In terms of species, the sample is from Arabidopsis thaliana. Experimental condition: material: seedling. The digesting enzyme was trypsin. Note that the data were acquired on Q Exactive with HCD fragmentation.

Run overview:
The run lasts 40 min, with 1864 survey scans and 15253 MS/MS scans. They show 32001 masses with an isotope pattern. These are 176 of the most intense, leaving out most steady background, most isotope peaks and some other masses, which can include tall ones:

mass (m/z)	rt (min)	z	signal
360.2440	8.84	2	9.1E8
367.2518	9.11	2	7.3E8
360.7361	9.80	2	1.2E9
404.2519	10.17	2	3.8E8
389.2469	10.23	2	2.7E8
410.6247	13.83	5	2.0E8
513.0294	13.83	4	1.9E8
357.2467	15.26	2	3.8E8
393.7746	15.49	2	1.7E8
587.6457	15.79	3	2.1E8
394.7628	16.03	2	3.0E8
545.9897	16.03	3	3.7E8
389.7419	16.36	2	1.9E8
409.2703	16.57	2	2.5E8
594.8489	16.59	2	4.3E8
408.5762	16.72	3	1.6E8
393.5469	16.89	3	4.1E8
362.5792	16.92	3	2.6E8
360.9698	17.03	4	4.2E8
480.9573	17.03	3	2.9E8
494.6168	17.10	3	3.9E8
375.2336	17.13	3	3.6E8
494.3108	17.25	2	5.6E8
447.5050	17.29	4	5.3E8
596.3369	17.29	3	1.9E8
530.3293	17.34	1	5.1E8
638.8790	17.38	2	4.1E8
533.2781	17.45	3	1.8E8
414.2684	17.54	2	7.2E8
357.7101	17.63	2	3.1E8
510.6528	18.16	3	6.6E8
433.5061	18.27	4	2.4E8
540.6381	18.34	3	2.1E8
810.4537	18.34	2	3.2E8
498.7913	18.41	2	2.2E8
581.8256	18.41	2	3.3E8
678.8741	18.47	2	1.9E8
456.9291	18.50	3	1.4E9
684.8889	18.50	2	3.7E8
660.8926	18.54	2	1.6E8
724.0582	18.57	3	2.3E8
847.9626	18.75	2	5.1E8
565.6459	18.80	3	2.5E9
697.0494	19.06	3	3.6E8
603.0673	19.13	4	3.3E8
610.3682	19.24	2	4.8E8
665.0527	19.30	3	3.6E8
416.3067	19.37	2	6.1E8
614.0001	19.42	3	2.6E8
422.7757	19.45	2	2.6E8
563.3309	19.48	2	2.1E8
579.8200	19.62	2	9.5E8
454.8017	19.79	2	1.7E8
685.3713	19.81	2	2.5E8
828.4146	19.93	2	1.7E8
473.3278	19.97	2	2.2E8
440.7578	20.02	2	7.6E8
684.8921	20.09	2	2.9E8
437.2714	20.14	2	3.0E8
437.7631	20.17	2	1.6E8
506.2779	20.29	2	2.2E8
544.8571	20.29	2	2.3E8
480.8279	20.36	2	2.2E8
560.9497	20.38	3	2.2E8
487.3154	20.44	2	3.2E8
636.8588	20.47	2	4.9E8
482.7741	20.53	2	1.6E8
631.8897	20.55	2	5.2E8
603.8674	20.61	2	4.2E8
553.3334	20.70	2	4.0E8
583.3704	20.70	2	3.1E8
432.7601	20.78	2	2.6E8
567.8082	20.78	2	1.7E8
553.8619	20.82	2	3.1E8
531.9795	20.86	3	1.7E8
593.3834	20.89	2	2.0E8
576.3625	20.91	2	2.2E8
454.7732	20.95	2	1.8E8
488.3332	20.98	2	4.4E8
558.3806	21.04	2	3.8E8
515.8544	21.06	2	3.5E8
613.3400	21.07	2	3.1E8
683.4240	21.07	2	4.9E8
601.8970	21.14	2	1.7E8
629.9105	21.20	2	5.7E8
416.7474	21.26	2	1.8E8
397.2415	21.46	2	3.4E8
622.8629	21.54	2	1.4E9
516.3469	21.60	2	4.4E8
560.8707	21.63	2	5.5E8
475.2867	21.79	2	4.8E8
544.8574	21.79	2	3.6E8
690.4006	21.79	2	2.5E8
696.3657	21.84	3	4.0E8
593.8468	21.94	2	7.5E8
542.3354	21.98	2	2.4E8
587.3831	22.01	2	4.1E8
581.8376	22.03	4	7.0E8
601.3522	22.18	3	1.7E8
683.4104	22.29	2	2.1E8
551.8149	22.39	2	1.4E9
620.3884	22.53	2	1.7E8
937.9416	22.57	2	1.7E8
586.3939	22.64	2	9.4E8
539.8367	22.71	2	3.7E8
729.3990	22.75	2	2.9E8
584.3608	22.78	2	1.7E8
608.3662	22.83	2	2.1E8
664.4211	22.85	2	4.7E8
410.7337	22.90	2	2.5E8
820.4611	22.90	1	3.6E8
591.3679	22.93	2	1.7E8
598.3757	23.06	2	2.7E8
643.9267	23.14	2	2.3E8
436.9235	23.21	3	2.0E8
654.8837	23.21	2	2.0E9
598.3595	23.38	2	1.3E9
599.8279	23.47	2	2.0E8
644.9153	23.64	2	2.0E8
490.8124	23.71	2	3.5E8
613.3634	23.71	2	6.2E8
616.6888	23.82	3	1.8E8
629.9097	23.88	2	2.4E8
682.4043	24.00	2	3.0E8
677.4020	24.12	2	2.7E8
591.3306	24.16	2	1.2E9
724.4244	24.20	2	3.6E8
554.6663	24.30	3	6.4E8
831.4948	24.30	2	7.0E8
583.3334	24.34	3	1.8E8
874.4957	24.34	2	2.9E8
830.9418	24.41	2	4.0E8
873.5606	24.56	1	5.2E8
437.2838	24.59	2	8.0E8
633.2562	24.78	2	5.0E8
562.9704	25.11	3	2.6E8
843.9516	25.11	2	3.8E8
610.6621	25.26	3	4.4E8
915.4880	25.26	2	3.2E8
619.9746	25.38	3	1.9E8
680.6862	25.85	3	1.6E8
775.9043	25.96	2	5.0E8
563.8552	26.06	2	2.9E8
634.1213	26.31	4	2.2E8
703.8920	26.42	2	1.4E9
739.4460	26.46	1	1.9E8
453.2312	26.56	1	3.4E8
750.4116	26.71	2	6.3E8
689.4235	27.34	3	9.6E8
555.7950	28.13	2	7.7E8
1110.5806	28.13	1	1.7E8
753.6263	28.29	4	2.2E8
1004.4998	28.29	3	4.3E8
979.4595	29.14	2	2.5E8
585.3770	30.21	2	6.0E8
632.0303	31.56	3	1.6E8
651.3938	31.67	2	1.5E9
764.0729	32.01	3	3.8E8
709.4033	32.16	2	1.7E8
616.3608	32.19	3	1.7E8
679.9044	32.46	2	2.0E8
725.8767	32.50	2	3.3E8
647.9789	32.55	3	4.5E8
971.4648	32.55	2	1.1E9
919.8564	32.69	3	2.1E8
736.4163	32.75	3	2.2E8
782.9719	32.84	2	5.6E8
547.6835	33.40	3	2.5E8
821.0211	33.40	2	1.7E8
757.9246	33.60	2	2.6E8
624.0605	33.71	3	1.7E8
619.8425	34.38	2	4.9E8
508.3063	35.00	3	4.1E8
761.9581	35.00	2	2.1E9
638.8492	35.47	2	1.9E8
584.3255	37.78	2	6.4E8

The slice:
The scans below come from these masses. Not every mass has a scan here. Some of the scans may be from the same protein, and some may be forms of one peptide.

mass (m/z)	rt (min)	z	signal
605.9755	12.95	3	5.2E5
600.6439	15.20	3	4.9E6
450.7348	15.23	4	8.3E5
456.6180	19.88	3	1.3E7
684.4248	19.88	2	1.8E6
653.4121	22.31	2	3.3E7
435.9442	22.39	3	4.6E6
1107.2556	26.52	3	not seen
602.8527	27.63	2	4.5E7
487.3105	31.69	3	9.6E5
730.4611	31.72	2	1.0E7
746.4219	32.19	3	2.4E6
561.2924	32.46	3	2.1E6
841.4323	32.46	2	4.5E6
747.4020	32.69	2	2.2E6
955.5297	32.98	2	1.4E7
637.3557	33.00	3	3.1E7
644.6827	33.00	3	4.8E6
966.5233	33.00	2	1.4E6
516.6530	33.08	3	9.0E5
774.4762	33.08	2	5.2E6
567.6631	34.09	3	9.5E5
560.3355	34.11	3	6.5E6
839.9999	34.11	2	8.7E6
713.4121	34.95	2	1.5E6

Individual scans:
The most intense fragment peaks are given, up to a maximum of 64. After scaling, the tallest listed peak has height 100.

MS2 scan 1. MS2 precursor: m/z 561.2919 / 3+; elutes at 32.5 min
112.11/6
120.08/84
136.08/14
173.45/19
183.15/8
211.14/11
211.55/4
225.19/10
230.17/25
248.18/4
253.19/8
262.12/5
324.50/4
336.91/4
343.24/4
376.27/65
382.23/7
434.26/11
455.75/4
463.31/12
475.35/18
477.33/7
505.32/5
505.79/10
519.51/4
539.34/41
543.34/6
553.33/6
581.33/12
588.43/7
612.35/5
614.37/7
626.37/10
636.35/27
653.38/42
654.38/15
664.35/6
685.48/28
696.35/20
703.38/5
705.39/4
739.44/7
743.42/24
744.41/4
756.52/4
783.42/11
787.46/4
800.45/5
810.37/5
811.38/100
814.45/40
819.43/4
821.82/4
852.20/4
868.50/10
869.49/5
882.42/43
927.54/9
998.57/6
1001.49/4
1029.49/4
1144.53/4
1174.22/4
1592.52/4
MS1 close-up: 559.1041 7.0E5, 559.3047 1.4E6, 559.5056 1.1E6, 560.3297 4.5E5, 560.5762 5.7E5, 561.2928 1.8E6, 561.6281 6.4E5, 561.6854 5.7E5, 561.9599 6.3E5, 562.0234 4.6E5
Assigned peaks: 376.27 [y(1)]; 539.34 [y(2)]; 653.38 [y(3)]; 800.45 [y(4)]; 434.26 [b(2)]; 581.33 [b(3)]; 696.35 [b(4)]; 811.38 [b(5)]; 882.42 [b(6)]; 1029.49 [b(7)]; 636.35 [y(3)-NH3]; 783.42 [y(4)-NH3]; 553.33 [a(3)]; 1001.49 [a(7)]; 262.12 [int(FN)]; 120.08 [immonium F]; 136.08 [immonium Y]; 230.17 [tag ion]
Best match: (+229.16)-FGFDDAFNYK(+229.16) - 0.99

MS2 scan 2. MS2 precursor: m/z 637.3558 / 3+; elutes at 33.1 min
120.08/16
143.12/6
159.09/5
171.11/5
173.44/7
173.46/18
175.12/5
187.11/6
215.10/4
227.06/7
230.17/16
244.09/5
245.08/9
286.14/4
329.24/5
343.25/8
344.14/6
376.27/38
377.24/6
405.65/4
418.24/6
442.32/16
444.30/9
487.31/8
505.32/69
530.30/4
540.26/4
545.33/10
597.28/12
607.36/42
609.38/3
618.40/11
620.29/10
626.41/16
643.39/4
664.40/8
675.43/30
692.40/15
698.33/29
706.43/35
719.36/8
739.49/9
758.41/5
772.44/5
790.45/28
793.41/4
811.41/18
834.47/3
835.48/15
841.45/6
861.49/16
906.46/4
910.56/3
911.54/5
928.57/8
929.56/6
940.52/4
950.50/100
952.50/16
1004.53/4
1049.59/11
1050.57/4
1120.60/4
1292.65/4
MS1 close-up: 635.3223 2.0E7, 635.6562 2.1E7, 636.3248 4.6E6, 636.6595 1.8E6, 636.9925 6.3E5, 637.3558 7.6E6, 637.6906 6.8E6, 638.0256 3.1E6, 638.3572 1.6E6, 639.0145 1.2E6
Assigned peaks: 376.27 [y(1)]; 505.32 [y(2)]; 618.40 [y(3)]; 675.43 [y(4)]; 790.45 [y(5)]; 861.49 [y(6)]; 343.25 [b(1)]; 444.30 [b(2)]; 607.36 [b(3)]; 706.43 [b(4)]; 835.48 [b(5)]; 950.50 [b(6)]; 1120.60 [b(8)]; 1292.65 [b(10)]; 487.31 [y(2)-H2O]; 772.44 [y(5)-H2O]; 143.12 [int(VA-CO)]; 171.11 [int(VA)]; 187.11 [int(DV-CO)]; 215.10 [int(DV)]; 227.06 [int(ED-H2O)]; 244.09 [int(ADG)]; 245.08 [int(ED)]; 286.14 [int(DVA)]; 344.14 [int(VED)]; 230.17 [tag ion]
Best match: (+229.16)-ITYVEDVADGLEK(+229.16) - 0.99

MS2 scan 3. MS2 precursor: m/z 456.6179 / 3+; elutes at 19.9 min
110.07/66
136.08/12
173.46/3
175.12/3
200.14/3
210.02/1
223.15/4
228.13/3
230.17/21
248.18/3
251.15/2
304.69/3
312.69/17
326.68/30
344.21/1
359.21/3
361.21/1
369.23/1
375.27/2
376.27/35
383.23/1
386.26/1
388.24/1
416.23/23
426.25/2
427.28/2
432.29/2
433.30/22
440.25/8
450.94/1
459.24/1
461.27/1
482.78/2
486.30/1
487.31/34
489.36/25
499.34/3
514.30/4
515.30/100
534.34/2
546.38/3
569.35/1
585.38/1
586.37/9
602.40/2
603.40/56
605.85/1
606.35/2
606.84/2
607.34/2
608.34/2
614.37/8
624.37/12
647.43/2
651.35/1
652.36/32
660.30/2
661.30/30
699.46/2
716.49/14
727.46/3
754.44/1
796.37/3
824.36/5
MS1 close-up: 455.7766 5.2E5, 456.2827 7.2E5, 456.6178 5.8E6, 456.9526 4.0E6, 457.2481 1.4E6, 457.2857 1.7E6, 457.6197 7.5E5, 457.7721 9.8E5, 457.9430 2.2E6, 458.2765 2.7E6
Assigned peaks: 376.27 [y(1)]; 489.36 [y(2)]; 603.40 [y(3)]; 716.49 [y(4)]; 427.28 [y(5)^2+]; 359.21 [b(1)]; 416.23 [b(2)]; 515.30 [b(3)]; 652.36 [b(4)]; 326.68 [b(4)^2+]; 383.23 [b(5)^2+]; 440.25 [b(6)^2+]; 586.37 [y(3)-NH3]; 699.46 [y(4)-NH3]; 388.24 [a(2)]; 487.31 [a(3)]; 624.37 [a(4)]; 450.94 [prec-NH3^3+]; 200.14 [int(IN-CO)]; 223.15 [int(HI-CO)]; 228.13 [int(IN)]; 251.15 [int(HI)]; 110.07 [immonium H]; 230.17 [tag ion]
Best match: (+229.16)-EGVHINLK(+229.16) - 0.99

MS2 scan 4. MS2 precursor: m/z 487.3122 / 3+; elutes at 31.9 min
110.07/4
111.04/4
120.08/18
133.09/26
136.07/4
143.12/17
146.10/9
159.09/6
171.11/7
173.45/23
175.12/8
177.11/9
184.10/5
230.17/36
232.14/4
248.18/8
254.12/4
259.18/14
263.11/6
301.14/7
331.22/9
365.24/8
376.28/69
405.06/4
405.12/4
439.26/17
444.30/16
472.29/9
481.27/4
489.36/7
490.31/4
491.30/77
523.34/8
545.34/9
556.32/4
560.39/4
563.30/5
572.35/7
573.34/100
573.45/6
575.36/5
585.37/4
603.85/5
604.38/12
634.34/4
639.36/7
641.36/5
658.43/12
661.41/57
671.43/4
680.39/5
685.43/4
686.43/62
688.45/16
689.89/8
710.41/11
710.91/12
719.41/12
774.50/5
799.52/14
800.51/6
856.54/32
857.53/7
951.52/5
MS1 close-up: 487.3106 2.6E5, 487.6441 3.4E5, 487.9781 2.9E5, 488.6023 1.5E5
Assigned peaks: 376.28 [y(1)]; 491.30 [y(2)]; 604.38 [y(3)]; 661.41 [y(4)]; 774.50 [y(5)]; 331.22 [b(1)]; 444.30 [b(2)]; 573.34 [b(3)]; 686.43 [b(4)]; 799.52 [b(5)]; 856.54 [b(6)]; 545.34 [a(3)]; 658.43 [a(4)]; 143.12 [int(LG-CO)]; 171.11 [int(LG)]; 230.17 [tag ion]
Best match: (+229.16)-TLEILGIDK(+229.16) - 0.90

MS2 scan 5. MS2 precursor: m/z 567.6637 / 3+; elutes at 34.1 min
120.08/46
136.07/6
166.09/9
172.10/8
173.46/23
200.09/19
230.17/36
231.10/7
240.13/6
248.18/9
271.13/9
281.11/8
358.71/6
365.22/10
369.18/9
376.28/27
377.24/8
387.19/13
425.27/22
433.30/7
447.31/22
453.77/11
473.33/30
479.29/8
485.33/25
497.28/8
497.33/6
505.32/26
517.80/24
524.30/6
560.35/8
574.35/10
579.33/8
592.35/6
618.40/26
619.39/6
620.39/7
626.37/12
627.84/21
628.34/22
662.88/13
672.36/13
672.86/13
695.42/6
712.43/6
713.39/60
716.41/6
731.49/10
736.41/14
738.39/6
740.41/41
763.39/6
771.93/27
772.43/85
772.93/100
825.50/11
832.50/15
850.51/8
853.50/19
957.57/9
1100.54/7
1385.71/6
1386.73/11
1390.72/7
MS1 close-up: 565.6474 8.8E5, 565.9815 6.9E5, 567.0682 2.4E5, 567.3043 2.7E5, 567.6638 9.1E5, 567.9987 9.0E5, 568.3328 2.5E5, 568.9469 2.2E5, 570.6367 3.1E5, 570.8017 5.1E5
Assigned peaks: 376.28 [y(1)]; 447.31 [y(2)]; 738.39 [y(5)]; 662.88 [y(11)^2+]; 377.24 [b(1)]; 524.30 [b(2)]; 850.51 [b(6)]; 619.39 [b(3)-H2O]; 832.50 [b(6)-H2O]; 120.08 [immonium F]; 230.17 [tag ion]
Best match: (+229.16)-FFLGVGIPGDAK(+229.16) and a sodium ion in place of a proton (+21.982 Da), position not fixed by the fragments - 0.40

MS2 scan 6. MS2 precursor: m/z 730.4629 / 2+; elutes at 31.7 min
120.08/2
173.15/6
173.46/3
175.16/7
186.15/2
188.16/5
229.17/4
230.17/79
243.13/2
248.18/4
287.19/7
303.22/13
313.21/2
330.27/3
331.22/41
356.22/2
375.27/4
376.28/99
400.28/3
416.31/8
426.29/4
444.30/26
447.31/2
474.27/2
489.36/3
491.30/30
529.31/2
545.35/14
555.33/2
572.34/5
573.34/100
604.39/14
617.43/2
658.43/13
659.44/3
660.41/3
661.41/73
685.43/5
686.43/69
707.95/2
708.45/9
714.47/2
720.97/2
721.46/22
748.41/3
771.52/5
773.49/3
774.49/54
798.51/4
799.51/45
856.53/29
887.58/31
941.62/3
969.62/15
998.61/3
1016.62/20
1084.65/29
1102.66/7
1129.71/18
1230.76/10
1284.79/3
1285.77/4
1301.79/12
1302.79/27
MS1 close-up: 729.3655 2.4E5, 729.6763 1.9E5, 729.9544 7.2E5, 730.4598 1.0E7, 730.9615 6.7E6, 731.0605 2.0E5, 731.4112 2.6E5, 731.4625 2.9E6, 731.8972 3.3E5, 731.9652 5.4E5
Same neutral mass as scan 4, in a different charge state and at about the same time. The peaks in common include that scan's b(4), b(5), b(6), y(1), y(2), y(3), y(4) and y(5).
Assigned peaks: 376.28 [y(1)]; 491.30 [y(2)]; 604.39 [y(3)]; 661.41 [y(4)]; 774.49 [y(5)]; 887.58 [y(6)]; 1016.62 [y(7)]; 1129.71 [y(8)]; 331.22 [b(1)]; 444.30 [b(2)]; 573.34 [b(3)]; 686.43 [b(4)]; 799.51 [b(5)]; 856.53 [b(6)]; 969.62 [b(7)]; 1084.65 [b(8)]; 474.27 [y(2)-NH3]; 998.61 [y(7)-H2O]; 426.29 [b(2)-H2O]; 555.33 [b(3)-H2O]; 303.22 [a(1)]; 416.31 [a(2)]; 545.35 [a(3)]; 658.43 [a(4)]; 771.52 [a(5)]; 941.62 [a(7)]; 721.46 [prec-H2O^2+]; 243.13 [int(LE)]; 356.22 [int(LEI)]; 230.17 [tag ion]
Best match: (+229.16)-TLEILGIDK(+229.16) - 0.99

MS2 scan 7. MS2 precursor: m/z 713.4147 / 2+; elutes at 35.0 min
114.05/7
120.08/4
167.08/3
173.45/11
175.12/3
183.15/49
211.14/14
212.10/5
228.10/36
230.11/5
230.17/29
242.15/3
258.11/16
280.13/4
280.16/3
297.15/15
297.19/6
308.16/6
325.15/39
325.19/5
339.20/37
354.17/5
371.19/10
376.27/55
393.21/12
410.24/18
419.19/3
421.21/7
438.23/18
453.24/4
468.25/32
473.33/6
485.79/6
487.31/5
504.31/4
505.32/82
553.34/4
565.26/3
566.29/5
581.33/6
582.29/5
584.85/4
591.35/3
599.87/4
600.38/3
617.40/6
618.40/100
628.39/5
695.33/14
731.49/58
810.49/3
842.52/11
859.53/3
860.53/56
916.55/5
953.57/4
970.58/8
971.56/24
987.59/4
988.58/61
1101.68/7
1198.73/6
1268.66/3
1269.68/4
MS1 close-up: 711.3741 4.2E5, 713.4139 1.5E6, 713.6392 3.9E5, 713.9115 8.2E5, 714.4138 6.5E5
Assigned peaks: 376.27 [y(1)]; 505.32 [y(2)]; 618.40 [y(3)]; 731.49 [y(4)]; 860.53 [y(5)]; 988.58 [y(6)]; 1198.73 [y(8)]; 599.87 [y(8)^2+]; 114.05 [b(1)]; 228.10 [b(2)]; 325.15 [b(3)]; 438.23 [b(4)]; 566.29 [b(5)]; 695.33 [b(6)]; 487.31 [y(2)-H2O]; 842.52 [y(5)-H2O]; 970.58 [y(6)-H2O]; 971.56 [y(6)-NH3]; 485.79 [y(6)-H2O^2+]; 591.35 [y(8)-NH3^2+]; 421.21 [b(4)-NH3]; 297.15 [a(3)]; 410.24 [a(4)]; 183.15 [int(PI-CO)]; 211.14 [int(PI)]; 212.10 [int(NP)]; 230.11 [int(QE-CO)]; 242.15 [int(IQ)]; 258.11 [int(QE)]; 325.19 [int(NPI)]; 339.20 [int(PIQ)]; 371.19 [int(IQE)]; 453.24 [int(NPIQ)]; 468.25 [int(PIQE)]; 581.33 [int(PIQEI)]; 230.17 [tag ion]
Best match: (+42.01)-ANPIQEILEK(+229.16) - 0.45 / (+42.01)-ANPIQEIIEK(+229.16) - 0.45

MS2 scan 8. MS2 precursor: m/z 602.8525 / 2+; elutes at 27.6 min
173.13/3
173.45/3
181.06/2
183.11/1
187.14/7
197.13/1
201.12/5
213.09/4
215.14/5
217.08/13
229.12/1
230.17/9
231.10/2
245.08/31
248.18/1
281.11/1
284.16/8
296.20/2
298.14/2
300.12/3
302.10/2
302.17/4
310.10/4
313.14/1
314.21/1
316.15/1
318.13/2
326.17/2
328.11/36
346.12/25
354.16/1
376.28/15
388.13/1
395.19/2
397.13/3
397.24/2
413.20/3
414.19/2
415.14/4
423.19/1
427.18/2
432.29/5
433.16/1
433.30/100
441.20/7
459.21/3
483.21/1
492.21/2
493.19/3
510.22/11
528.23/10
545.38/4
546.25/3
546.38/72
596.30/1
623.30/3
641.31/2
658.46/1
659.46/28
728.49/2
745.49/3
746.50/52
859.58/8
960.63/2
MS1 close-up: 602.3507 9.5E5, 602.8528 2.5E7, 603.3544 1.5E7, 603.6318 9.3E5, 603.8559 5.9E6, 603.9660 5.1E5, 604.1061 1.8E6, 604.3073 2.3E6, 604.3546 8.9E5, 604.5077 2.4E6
Assigned peaks: 376.28 [y(1)]; 546.38 [y(3)]; 659.46 [y(4)]; 746.50 [y(5)]; 459.21 [b(4)]; 728.49 [y(5)-H2O]; 441.20 [b(4)-H2O]; 528.23 [b(5)-H2O]; 641.31 [b(6)-H2O]; 215.14 [a(2)]; 284.16 [int(TSL-H2O)]; 302.17 [int(TSL)]; 230.17 [tag ion]
Best match: (+42.01)-SLDTSLGLK(+229.16) - 0.65 / (+42.01)-SLDTSLLGK(+229.16) - 0.05

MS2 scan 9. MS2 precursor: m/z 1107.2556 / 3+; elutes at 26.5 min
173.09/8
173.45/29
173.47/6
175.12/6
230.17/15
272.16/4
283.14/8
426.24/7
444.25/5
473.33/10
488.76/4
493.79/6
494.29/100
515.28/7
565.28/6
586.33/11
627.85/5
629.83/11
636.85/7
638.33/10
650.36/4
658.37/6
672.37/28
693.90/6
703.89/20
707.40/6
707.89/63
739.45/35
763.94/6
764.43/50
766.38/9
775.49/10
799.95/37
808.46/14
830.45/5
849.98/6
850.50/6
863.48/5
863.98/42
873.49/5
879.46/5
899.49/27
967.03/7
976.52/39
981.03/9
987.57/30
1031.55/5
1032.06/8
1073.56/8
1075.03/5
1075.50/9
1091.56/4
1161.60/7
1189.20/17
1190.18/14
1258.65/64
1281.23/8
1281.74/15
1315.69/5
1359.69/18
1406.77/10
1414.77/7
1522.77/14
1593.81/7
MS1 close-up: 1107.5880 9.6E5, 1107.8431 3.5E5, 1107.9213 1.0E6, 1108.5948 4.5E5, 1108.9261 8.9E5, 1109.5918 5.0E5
Assigned peaks: 175.12 [y(1)]; 638.33 [y(6)]; 766.38 [y(7)]; 879.46 [y(8)]; 976.52 [y(9)]; 488.76 [y(9)^2+]; 1161.60 [y(11)]; 1258.65 [y(12)]; 629.83 [y(12)^2+]; 1359.69 [y(13)]; 1522.77 [y(14)]; 1593.81 [y(15)]; 775.49 [b(3)]; 987.57 [b(5)]; 494.29 [b(5)^2+]; 586.33 [b(7)^2+]; 636.85 [b(8)^2+]; 672.37 [b(9)^2+]; 1414.77 [b(10)]; 707.89 [b(10)^2+]; 764.43 [b(11)^2+]; 799.95 [b(12)^2+]; 863.98 [b(13)^2+]; 899.49 [b(14)^2+]; 981.03 [b(15)^2+]; 1031.55 [b(16)^2+]; 627.85 [b(8)-H2O^2+]; 173.09 [int(TA)]; 283.14 [int(PGQ)]; 230.17 [tag ion]; 1032.06 [b(16)^2+ M+1]
Best match: (+229.16)-MGK(+229.16)PDPSTAALAQAYTPGQPIQGYGVSR - 0.99

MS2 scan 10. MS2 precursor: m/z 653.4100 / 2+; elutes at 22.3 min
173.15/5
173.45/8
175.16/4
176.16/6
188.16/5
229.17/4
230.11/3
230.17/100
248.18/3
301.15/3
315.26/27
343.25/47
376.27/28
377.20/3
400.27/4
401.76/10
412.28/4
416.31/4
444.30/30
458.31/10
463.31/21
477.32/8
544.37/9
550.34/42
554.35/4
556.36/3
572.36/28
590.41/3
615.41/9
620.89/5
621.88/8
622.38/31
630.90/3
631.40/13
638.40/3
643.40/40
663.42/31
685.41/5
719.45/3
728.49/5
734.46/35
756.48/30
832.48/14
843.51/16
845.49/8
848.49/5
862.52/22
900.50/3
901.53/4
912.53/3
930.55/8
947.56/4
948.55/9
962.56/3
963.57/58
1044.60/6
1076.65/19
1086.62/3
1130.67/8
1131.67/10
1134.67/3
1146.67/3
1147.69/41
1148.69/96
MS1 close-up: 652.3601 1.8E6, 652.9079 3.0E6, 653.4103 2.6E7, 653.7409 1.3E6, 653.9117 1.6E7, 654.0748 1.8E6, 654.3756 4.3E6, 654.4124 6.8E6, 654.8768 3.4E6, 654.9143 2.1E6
Assigned peaks: 376.27 [y(1)]; 463.31 [y(2)]; 550.34 [y(3)]; 663.42 [y(4)]; 734.46 [y(5)]; 862.52 [y(6)]; 963.57 [y(7)]; 343.25 [b(1)]; 444.30 [b(2)]; 572.36 [b(3)]; 643.40 [b(4)]; 756.48 [b(5)]; 843.51 [b(6)]; 930.55 [b(7)]; 845.49 [y(6)-NH3]; 554.35 [b(3)-H2O]; 912.53 [b(7)-H2O]; 315.26 [a(1)]; 416.31 [a(2)]; 544.37 [a(3)]; 615.41 [a(4)]; 728.49 [a(5)]; 230.11 [int(TQ)]; 301.15 [int(TQA)]; 230.17 [tag ion]
Best match: (+229.16)-LTQALSSK(+229.16) - 0.99

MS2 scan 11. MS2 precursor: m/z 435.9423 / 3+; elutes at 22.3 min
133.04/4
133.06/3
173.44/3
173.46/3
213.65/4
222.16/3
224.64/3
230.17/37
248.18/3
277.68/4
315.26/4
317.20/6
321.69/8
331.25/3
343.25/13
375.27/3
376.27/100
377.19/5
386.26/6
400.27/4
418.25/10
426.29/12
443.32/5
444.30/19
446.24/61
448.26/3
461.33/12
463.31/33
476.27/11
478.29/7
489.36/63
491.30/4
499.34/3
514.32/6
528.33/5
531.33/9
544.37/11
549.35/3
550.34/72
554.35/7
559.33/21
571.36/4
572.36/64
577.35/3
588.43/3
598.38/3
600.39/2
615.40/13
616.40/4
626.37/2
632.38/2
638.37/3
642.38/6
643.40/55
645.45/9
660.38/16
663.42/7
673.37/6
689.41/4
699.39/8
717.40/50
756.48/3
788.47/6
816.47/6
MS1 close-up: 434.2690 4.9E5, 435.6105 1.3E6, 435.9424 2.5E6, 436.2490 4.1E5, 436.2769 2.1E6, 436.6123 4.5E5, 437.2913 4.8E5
The same neutral mass as scan 10, at another charge and at about the same time. The peaks in common include that scan's b(2), b(3), b(4), b(5), y(1), y(2), y(3) and y(4).
Assigned peaks: 376.27 [y(1)]; 463.31 [y(2)]; 550.34 [y(3)]; 663.42 [y(4)]; 343.25 [b(1)]; 444.30 [b(2)]; 572.36 [b(3)]; 643.40 [b(4)]; 756.48 [b(5)]; 426.29 [b(2)-H2O]; 554.35 [b(3)-H2O]; 626.37 [b(4)-NH3]; 315.26 [a(1)]; 544.37 [a(3)]; 615.40 [a(4)]; 230.17 [tag ion]
Best match: (+229.16)-LTQALSSK(+229.16) - 0.99

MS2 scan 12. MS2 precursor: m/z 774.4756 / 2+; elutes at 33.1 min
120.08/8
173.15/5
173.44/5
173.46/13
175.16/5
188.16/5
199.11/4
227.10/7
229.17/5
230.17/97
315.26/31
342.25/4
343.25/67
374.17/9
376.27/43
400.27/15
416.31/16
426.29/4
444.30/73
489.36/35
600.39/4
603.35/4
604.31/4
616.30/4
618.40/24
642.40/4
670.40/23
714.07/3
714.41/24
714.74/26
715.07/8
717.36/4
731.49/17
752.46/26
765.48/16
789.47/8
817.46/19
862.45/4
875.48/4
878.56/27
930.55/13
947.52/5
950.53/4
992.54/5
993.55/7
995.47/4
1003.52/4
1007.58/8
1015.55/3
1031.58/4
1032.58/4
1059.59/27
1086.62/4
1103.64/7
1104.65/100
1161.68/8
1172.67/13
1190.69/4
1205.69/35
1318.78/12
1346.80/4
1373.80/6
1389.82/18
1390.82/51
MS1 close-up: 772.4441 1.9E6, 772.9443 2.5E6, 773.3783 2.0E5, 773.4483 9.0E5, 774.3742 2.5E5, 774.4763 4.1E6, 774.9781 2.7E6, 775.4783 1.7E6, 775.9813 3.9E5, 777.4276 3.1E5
Assigned peaks: 376.27 [y(1)]; 489.36 [y(2)]; 618.40 [y(3)]; 731.49 [y(4)]; 878.56 [y(5)]; 1007.58 [y(6)]; 1104.65 [y(7)]; 1205.69 [y(8)]; 603.35 [y(8)^2+]; 343.25 [b(1)]; 444.30 [b(2)]; 670.40 [b(4)]; 817.46 [b(5)]; 930.55 [b(6)]; 1059.59 [b(7)]; 1172.67 [b(8)]; 600.39 [y(3)-H2O]; 1086.62 [y(7)-H2O]; 426.29 [b(2)-H2O]; 315.26 [a(1)]; 416.31 [a(2)]; 642.40 [a(4)]; 789.47 [a(5)]; 765.48 [prec-H2O^2+]; 199.11 [int(TP)]; 227.10 [int(PE)]; 374.17 [int(PEF)]; 616.30 [int(PEFLE)]; 120.08 [immonium F]; 230.17 [tag ion]
Best match: (+229.16)-LTPEFLELK(+229.16) - 0.99

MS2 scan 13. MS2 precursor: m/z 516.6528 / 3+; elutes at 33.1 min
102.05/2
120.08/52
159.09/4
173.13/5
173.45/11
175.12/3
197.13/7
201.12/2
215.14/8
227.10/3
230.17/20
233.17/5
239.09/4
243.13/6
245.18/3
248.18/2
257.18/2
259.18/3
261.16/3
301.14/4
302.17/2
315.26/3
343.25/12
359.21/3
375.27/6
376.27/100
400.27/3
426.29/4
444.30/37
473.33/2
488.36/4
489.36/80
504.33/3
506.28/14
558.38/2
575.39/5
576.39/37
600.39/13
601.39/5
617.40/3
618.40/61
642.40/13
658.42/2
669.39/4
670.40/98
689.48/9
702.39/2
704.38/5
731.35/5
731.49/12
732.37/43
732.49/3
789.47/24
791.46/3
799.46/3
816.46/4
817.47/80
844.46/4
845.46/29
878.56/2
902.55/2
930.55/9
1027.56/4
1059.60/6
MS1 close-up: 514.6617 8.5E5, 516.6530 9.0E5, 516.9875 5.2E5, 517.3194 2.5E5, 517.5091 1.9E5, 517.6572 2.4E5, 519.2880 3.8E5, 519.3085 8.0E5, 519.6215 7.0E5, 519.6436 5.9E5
The same neutral mass as scan 12, in a different charge state and at about the same time. Shared peaks include scan 12's b(5), b(6), b(7), y(1), y(2), y(3), y(4) and y(5).
Assigned peaks: 376.27 [y(1)]; 489.36 [y(2)]; 245.18 [y(2)^2+]; 618.40 [y(3)]; 731.49 [y(4)]; 878.56 [y(5)]; 343.25 [b(1)]; 444.30 [b(2)]; 670.40 [b(4)]; 817.47 [b(5)]; 930.55 [b(6)]; 1059.60 [b(7)]; 600.39 [y(3)-H2O]; 426.29 [b(2)-H2O]; 799.46 [b(5)-H2O]; 315.26 [a(1)]; 642.40 [a(4)]; 789.47 [a(5)]; 902.55 [a(6)]; 215.14 [int(LE-CO)]; 227.10 [int(PE)]; 233.17 [int(FL-CO)]; 243.13 [int(LE)]; 261.16 [int(FL)]; 102.05 [immonium E]; 120.08 [immonium F]; 230.17 [tag ion]
Best match: (+229.16)-LTPEFLELK(+229.16) - 0.99

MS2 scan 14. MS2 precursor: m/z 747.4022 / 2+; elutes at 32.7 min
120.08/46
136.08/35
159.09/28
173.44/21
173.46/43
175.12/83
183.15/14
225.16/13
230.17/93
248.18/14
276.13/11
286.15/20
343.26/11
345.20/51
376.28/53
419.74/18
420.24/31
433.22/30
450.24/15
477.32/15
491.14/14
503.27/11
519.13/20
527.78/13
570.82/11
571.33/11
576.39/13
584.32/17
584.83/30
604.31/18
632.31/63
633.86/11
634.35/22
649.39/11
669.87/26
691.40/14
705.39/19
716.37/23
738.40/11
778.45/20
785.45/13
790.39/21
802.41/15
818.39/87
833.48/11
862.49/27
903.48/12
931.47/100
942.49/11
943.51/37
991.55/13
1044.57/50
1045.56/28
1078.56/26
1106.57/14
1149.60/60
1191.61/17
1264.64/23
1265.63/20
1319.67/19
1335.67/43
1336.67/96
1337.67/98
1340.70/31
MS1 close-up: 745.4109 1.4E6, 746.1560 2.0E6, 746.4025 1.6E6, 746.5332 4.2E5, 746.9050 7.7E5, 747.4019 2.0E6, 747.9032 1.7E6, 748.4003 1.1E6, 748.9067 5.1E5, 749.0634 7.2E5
Assigned peaks: 175.12 [y(1)]; 450.24 [y(3)]; 862.49 [y(6)]; 1078.56 [y(8)]; 1149.60 [y(9)]; 345.20 [b(1)]; 503.27 [b(3)]; 632.31 [b(4)]; 818.39 [b(5)]; 931.47 [b(6)]; 1044.57 [b(7)]; 1191.61 [b(8)]; 1319.67 [b(9)]; 286.15 [y(2)-NH3]; 433.22 [y(3)-NH3]; 604.31 [a(4)]; 790.39 [a(5)]; 903.48 [a(6)]; 738.40 [prec-H2O^2+]; 120.08 [immonium F]; 159.09 [immonium W]; 230.17 [tag ion]
Best match: (+229.16)-DASEWLIFQR - 0.99

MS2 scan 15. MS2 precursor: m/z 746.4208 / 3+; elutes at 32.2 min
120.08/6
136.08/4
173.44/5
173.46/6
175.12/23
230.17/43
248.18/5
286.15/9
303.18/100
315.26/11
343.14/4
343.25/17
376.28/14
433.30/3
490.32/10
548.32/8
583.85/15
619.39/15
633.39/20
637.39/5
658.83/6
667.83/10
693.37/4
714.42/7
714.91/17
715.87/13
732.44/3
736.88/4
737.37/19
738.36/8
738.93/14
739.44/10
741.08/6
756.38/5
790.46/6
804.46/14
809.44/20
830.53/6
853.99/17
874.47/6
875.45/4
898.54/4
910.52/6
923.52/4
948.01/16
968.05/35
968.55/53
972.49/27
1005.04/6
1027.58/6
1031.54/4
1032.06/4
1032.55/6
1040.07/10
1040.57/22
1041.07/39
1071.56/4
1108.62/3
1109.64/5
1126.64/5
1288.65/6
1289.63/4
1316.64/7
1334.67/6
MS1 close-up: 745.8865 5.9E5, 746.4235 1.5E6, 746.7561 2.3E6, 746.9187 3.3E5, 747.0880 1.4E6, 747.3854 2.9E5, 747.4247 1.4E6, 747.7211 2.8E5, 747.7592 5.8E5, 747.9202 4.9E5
Assigned peaks: 175.12 [y(1)]; 303.18 [y(2)]; 875.45 [y(7)]; 972.49 [y(8)]; 1071.56 [y(9)]; 714.91 [y(10)^2+]; 874.47 [y(13)^2+]; 948.01 [y(14)^2+]; 343.25 [b(1)]; 490.32 [b(2)]; 637.39 [b(3)]; 809.44 [b(5)]; 583.85 [b(6)^2+]; 633.39 [b(7)^2+]; 738.93 [b(9)^2+]; 804.46 [b(10)^2+]; 853.99 [b(11)^2+]; 910.52 [b(12)^2+]; 968.05 [b(13)^2+]; 1032.06 [b(14)^2+]; 286.15 [y(2)-NH3]; 619.39 [b(3)-H2O]; 315.26 [a(1)]; 343.14 [int(PNM)]; 120.08 [immonium F]; 230.17 [tag ion]; 968.55 [b(13)^2+ M+1]
Best match: (+229.16)-IFFGDK(+229.16)VPNMVLDQR - 0.99

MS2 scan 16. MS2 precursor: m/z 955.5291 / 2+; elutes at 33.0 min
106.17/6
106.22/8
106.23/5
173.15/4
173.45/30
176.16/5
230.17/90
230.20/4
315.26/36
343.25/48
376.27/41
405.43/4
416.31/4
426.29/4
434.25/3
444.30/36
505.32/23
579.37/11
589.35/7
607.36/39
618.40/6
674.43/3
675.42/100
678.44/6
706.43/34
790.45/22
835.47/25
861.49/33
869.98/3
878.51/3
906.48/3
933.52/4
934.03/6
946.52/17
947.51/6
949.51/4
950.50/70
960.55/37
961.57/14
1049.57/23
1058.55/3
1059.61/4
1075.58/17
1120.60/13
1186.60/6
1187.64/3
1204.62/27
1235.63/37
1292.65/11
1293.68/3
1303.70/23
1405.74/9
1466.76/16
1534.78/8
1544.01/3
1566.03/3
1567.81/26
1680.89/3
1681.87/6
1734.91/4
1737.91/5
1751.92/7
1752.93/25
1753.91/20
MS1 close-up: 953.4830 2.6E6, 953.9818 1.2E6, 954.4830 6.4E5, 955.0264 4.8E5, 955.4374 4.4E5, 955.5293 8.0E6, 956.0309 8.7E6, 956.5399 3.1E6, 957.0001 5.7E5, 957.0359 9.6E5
Same neutral mass as scan 2, in a different charge state and at about the same time. Recurring here: scan 2's b(8), b(10), y(1), y(2), y(3), y(4), y(5) and y(6).
Assigned peaks: 376.27 [y(1)]; 505.32 [y(2)]; 618.40 [y(3)]; 675.42 [y(4)]; 790.45 [y(5)]; 861.49 [y(6)]; 960.55 [y(7)]; 1075.58 [y(8)]; 1204.62 [y(9)]; 1303.70 [y(10)]; 1466.76 [y(11)]; 1567.81 [y(12)]; 343.25 [b(1)]; 444.30 [b(2)]; 607.36 [b(3)]; 706.43 [b(4)]; 835.47 [b(5)]; 950.50 [b(6)]; 1049.57 [b(7)]; 1120.60 [b(8)]; 1235.63 [b(9)]; 1292.65 [b(10)]; 1405.74 [b(11)]; 1534.78 [b(12)]; 1058.55 [y(8)-NH3]; 1186.60 [y(9)-H2O]; 426.29 [b(2)-H2O]; 589.35 [b(3)-H2O]; 315.26 [a(1)]; 416.31 [a(2)]; 579.37 [a(3)]; 678.44 [a(4)]; 946.52 [prec-H2O^2+]; 230.17 [tag ion]
Best match: (+229.16)-ITYVEDVADGLEK(+229.16) - 0.99

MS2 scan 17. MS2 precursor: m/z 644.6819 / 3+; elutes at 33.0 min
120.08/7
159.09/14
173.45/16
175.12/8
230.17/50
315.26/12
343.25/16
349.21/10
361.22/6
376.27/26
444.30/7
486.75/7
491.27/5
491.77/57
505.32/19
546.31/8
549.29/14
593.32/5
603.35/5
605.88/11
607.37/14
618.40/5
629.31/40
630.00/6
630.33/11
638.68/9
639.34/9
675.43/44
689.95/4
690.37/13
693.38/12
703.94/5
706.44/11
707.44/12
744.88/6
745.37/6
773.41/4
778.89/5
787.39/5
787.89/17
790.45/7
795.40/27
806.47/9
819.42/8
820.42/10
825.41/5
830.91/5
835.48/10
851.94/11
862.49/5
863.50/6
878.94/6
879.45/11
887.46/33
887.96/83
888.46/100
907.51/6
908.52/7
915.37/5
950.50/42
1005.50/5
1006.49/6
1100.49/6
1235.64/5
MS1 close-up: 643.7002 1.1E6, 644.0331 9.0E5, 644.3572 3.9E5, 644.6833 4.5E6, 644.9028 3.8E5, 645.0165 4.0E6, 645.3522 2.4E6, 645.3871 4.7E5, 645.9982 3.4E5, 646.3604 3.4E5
Compared with scan 2, the neutral mass is about 21.98 Da heavier. Recurring here: scan 2's b(3), b(4), b(5), b(6), y(1), y(2), y(3) and y(4).
Assigned peaks: 376.27 [y(1)]; 505.32 [y(2)]; 618.40 [y(3)]; 675.43 [y(4)]; 491.77 [y(7)^2+]; 549.29 [y(8)^2+]; 744.88 [y(11)^2+]; 795.40 [y(12)^2+]; 343.25 [b(1)]; 444.30 [b(2)]; 607.37 [b(3)]; 706.44 [b(4)]; 835.48 [b(5)]; 950.50 [b(6)]; 315.26 [a(1)]; 638.68 [prec-H2O^3+]; 230.17 [tag ion]; 745.37 [y(11)^2+ M+1]
Best match: (+229.16)-ITYVEDVADGLEK(+229.16) and a sodium ion in place of a proton (+21.982 Da), position not fixed by the fragments - 0.90

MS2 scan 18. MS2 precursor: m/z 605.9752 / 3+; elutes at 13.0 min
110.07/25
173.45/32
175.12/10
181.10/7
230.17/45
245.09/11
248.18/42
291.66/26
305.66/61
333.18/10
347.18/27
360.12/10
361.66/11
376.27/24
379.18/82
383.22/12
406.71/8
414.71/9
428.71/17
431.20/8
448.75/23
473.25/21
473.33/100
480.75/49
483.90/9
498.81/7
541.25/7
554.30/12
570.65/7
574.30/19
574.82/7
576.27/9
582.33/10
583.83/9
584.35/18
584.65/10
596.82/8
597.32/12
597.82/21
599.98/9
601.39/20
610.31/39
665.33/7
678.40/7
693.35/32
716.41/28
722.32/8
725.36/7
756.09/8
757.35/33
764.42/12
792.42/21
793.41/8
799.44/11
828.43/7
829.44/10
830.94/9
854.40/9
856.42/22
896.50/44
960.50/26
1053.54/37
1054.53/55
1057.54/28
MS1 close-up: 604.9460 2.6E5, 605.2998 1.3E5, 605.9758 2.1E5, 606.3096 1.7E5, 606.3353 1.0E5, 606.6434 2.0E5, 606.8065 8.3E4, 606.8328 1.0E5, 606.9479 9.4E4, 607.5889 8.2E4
Assigned peaks: 376.27 [y(1)]; 473.33 [y(2)]; 601.39 [y(3)]; 716.41 [y(4)]; 960.50 [y(6)]; 480.75 [y(6)^2+]; 473.25 [b(3)]; 610.31 [b(4)]; 305.66 [b(4)^2+]; 757.35 [b(5)]; 379.18 [b(5)^2+]; 856.42 [b(6)]; 428.71 [b(6)^2+]; 896.50 [y(6)-CH4SO]; 448.75 [y(6)-CH4SO^2+]; 693.35 [b(5)-CH4SO]; 792.42 [b(6)-CH4SO]; 584.65 [prec-CH4SO^3+]; 599.98 [prec-H2O^3+]; 245.09 [int(PM(+15.99))]; 360.12 [int(PM(+15.99)D)]; 110.07 [immonium H]; 230.17 [tag ion]
Best match: (+229.16)-DAGHM(+15.99)VPM(+15.99)DQPK(+229.16) - 0.99

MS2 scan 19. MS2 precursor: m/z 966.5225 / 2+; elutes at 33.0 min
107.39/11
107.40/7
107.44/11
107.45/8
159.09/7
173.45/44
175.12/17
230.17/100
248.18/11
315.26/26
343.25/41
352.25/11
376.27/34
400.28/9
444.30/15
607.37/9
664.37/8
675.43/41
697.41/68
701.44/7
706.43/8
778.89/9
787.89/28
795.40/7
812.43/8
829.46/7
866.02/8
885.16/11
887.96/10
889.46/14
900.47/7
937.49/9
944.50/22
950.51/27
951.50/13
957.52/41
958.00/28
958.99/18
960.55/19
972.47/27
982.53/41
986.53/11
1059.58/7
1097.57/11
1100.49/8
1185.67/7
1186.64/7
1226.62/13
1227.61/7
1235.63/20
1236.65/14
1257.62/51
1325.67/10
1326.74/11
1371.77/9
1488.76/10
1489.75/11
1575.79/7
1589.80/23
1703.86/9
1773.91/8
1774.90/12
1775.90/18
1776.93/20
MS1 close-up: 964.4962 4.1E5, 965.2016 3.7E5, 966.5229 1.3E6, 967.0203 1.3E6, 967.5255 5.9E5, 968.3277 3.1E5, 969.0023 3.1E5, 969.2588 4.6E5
Same neutral mass as scan 17, at another charge and at about the same time. Shared peaks include that scan's b(1), b(2), b(3), b(4), b(6), y(1), y(4) and y(12)^2+.
Assigned peaks: 376.27 [y(1)]; 675.43 [y(4)]; 812.43 [y(5)]; 982.53 [y(7)]; 1097.57 [y(8)]; 1226.62 [y(9)]; 1325.67 [y(10)]; 1488.76 [y(11)]; 1589.80 [y(12)]; 795.40 [y(12)^2+]; 343.25 [b(1)]; 444.30 [b(2)]; 607.37 [b(3)]; 706.43 [b(4)]; 950.51 [b(6)]; 1257.62 [b(9)]; 315.26 [a(1)]; 957.52 [prec-H2O^2+]; 958.00 [prec-NH3^2+]; 230.17 [tag ion]
Best match: (+229.16)-ITYVEDVADGLEK(+229.16) with a sodium ion in place of a proton (+21.982 Da); the site is not settled - 0.90

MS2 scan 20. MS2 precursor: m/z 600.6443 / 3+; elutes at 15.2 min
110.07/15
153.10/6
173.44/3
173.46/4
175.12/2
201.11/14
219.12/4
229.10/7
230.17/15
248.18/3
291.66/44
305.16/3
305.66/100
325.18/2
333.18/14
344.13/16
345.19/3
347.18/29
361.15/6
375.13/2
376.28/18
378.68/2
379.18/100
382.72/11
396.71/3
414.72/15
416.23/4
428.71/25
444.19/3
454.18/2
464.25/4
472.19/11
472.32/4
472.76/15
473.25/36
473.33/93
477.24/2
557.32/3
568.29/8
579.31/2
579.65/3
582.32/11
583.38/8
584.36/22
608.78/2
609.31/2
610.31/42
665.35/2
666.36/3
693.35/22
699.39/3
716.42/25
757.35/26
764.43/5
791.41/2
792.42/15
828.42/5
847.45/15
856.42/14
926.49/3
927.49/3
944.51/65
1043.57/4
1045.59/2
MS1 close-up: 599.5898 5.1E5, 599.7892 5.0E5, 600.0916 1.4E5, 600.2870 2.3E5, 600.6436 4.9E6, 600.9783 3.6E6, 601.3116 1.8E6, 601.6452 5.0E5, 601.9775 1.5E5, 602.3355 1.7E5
Relative to scan 18, the neutral mass is about 15.99 Da lighter. The peaks in common include scan 18's b(4)^2+, b(5), b(5)^2+, b(6), b(6)^2+, y(1), y(2) and y(4). Shifted by that mass, divided by the ion's charge: that scan's y(6) to 944.51, y(6)^2+ to 472.76.
Assigned peaks: 376.28 [y(1)]; 473.33 [y(2)]; 716.42 [y(4)]; 847.45 [y(5)]; 944.51 [y(6)]; 472.76 [y(6)^2+]; 1043.57 [y(7)]; 345.19 [b(1)]; 416.23 [b(2)]; 473.25 [b(3)]; 610.31 [b(4)]; 305.66 [b(4)^2+]; 757.35 [b(5)]; 379.18 [b(5)^2+]; 856.42 [b(6)]; 428.71 [b(6)^2+]; 477.24 [b(7)^2+]; 584.36 [y(3)-NH3]; 699.39 [y(4)-NH3]; 926.49 [y(6)-H2O]; 927.49 [y(6)-NH3]; 464.25 [y(6)-NH3^2+]; 693.35 [b(5)-CH4SO]; 792.42 [b(6)-CH4SO]; 582.32 [a(4)]; 828.42 [a(6)]; 579.31 [prec-CH4SO^3+]; 201.11 [int(PM-CO)]; 229.10 [int(PM)]; 344.13 [int(PMD)]; 375.13 [int(MDQ)]; 472.19 [int(PMDQ)]; 110.07 [immonium H]; 230.17 [tag ion]; 579.65 [prec-CH4SO^3+ M+1]
Best match: (+229.16)-DAGHM(+15.99)VPMDQPK(+229.16) - 0.99

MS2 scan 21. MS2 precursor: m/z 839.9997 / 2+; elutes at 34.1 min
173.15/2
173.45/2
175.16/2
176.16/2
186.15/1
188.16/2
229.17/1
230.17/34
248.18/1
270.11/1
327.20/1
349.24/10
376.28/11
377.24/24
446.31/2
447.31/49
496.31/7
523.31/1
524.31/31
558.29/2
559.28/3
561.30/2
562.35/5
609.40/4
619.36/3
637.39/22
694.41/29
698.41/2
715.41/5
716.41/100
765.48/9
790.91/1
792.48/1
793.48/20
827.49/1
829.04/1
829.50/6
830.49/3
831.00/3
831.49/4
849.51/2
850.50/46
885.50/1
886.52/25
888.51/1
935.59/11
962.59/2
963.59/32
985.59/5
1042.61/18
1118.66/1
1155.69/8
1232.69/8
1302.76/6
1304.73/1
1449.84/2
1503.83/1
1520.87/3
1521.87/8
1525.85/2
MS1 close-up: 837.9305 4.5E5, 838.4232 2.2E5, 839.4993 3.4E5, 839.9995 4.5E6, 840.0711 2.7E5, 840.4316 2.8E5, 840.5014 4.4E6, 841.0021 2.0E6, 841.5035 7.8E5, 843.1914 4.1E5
Assigned peaks: 376.28 [y(1)]; 447.31 [y(2)]; 619.36 [y(4)]; 716.41 [y(5)]; 829.50 [y(6)]; 886.52 [y(7)]; 985.59 [y(8)]; 1042.61 [y(9)]; 1155.69 [y(10)]; 1302.76 [y(11)]; 377.24 [b(1)]; 524.31 [b(2)]; 637.39 [b(3)]; 694.41 [b(4)]; 793.48 [b(5)]; 850.50 [b(6)]; 963.59 [b(7)]; 1232.69 [b(10)]; 698.41 [y(5)-H2O]; 349.24 [a(1)]; 496.31 [a(2)]; 609.40 [a(3)]; 765.48 [a(5)]; 935.59 [a(7)]; 831.00 [prec-H2O^2+]; 831.49 [prec-NH3^2+]; 270.11 [int(PGD)]; 327.20 [int(LGVG)]; 230.17 [tag ion]
Best match: (+229.16)-FFLGVGIPGDAK(+229.16) - 0.99

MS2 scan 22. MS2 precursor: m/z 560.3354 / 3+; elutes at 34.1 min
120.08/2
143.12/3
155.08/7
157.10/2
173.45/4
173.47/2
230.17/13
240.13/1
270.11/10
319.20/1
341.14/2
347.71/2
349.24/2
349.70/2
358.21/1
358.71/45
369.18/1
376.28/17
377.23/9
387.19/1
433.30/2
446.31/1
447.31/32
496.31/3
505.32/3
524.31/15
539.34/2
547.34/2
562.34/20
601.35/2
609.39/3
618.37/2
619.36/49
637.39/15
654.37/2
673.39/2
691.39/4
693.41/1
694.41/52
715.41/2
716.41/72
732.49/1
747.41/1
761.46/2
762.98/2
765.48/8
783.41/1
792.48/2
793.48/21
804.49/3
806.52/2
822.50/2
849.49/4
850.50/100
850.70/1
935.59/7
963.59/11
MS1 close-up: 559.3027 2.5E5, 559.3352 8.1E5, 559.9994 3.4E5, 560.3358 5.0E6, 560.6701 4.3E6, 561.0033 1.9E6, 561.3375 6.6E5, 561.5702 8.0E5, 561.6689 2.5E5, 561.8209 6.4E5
The same neutral mass as scan 21, in a different charge state and at about the same time. Shared peaks include scan 21's b(4), b(5), b(6), b(7), y(1), y(2), y(4) and y(5).
Assigned peaks: 376.28 [y(1)]; 447.31 [y(2)]; 562.34 [y(3)]; 619.36 [y(4)]; 716.41 [y(5)]; 358.71 [y(5)^2+]; 377.23 [b(1)]; 524.31 [b(2)]; 637.39 [b(3)]; 694.41 [b(4)]; 793.48 [b(5)]; 850.50 [b(6)]; 963.59 [b(7)]; 601.35 [y(4)-H2O]; 349.70 [y(5)-H2O^2+]; 349.24 [a(1)]; 496.31 [a(2)]; 609.39 [a(3)]; 765.48 [a(5)]; 822.50 [a(6)]; 935.59 [a(7)]; 155.08 [int(PG)]; 157.10 [int(GV)]; 270.11 [int(PGD)]; 341.14 [int(PGDA)]; 120.08 [immonium F]; 230.17 [tag ion]
Best match: (+229.16)-FFLGVGIPGDAK(+229.16) - 0.99

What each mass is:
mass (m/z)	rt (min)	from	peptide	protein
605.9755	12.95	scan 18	(+229.16)-DAGHM(+15.99)VPM(+15.99)DQPK(+229.16)	SCPL49 (or a close relative)
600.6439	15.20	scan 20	(+229.16)-DAGHM(+15.99)VPMDQPK(+229.16)	SCPL49 (or a close relative)
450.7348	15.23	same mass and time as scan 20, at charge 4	(+229.16)-DAGHM(+15.99)VPMDQPK(+229.16)	SCPL49 (or a close relative)
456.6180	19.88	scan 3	(+229.16)-EGVHINLK(+229.16)	SCPL49
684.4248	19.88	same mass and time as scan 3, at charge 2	(+229.16)-EGVHINLK(+229.16)	SCPL49
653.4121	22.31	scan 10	(+229.16)-LTQALSSK(+229.16)	RPN2
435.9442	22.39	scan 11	(+229.16)-LTQALSSK(+229.16)	RPN2
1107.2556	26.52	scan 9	(+229.16)-MGK(+229.16)PDPSTAALAQAYTPGQPIQGYGVSR	AER
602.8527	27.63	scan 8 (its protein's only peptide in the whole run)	(+42.01)-SLDTSLGLK(+229.16) (uncertain)	hypothetical protein (A0A7G2FNG5), if the peptide is right (rests on one peptide)
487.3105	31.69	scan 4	(+229.16)-TLEILGIDK(+229.16)	RPN2
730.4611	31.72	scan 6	(+229.16)-TLEILGIDK(+229.16)	RPN2
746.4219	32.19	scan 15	(+229.16)-IFFGDK(+229.16)VPNMVLDQR	hypothetical protein (A0A654ERL1)
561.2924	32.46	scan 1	(+229.16)-FGFDDAFNYK(+229.16)	AER (or a close relative)
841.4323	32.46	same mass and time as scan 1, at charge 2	(+229.16)-FGFDDAFNYK(+229.16)	AER (or a close relative)
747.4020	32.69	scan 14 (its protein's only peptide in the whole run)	(+229.16)-DASEWLIFQR	PDPK1 (or a close relative) (rests on one peptide)
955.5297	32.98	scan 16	(+229.16)-ITYVEDVADGLEK(+229.16)	AER (or a close relative)
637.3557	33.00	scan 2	(+229.16)-ITYVEDVADGLEK(+229.16)	AER (or a close relative)
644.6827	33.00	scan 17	(+229.16)-ITYVEDVADGLEK(+229.16) plus a sodium ion in place of a proton (+21.982 Da), site not determined	AER (or a close relative)
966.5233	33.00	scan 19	(+229.16)-ITYVEDVADGLEK(+229.16) + a sodium ion in place of a proton (+21.982 Da) (site open)	AER (or a close relative)
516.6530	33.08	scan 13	(+229.16)-LTPEFLELK(+229.16)	hypothetical protein (A0A654ERL1)
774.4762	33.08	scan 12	(+229.16)-LTPEFLELK(+229.16)	hypothetical protein (A0A654ERL1)
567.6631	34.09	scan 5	(+229.16)-FFLGVGIPGDAK(+229.16) with a sodium ion in place of a proton (+21.982 Da); the site is not settled (only a guess)	RPN2, if the peptide is right
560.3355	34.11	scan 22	(+229.16)-FFLGVGIPGDAK(+229.16)	RPN2
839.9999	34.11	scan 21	(+229.16)-FFLGVGIPGDAK(+229.16)	RPN2
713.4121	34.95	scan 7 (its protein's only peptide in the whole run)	(+42.01)-ANPIQEILEK(+229.16) (I or L uncertain)	At2g18990 (rests on one peptide)

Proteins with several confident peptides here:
- Scans 1, 2, 9, 16, 17 and 19: 3 peptides of NADPH-dependent oxidoreductase 2-alkenal reductase (AER, Q39172). These scans cover residues 58-85, 200-209 and 309-321 of its 345 residues. 2 of the peptides could also come from a close relative.
- Scans 3, 18 and 20: 2 peptides of Serine carboxypeptidase-like 49 (SCPL49, P32826). These scans cover residues 250-257 and 471-482 of its 516 residues. 1 of the peptides could also come from a close relative.
- Scans 4, 6, 10, 11, 21 and 22: 3 peptides of Dolichyl-diphosphooligosaccharide--protein glycosyltransferase subunit 2 (RPN2, Q93Z16). These scans cover residues 59-67, 280-291 and 348-355 of its 691 residues. Scan 5 may belong here too.
- Scans 12, 13 and 15: 2 peptides of hypothetical protein (AN1_LOCUS7394, A0A654ERL1). These scans cover residues 300-308 and 319-333 of its 356 residues.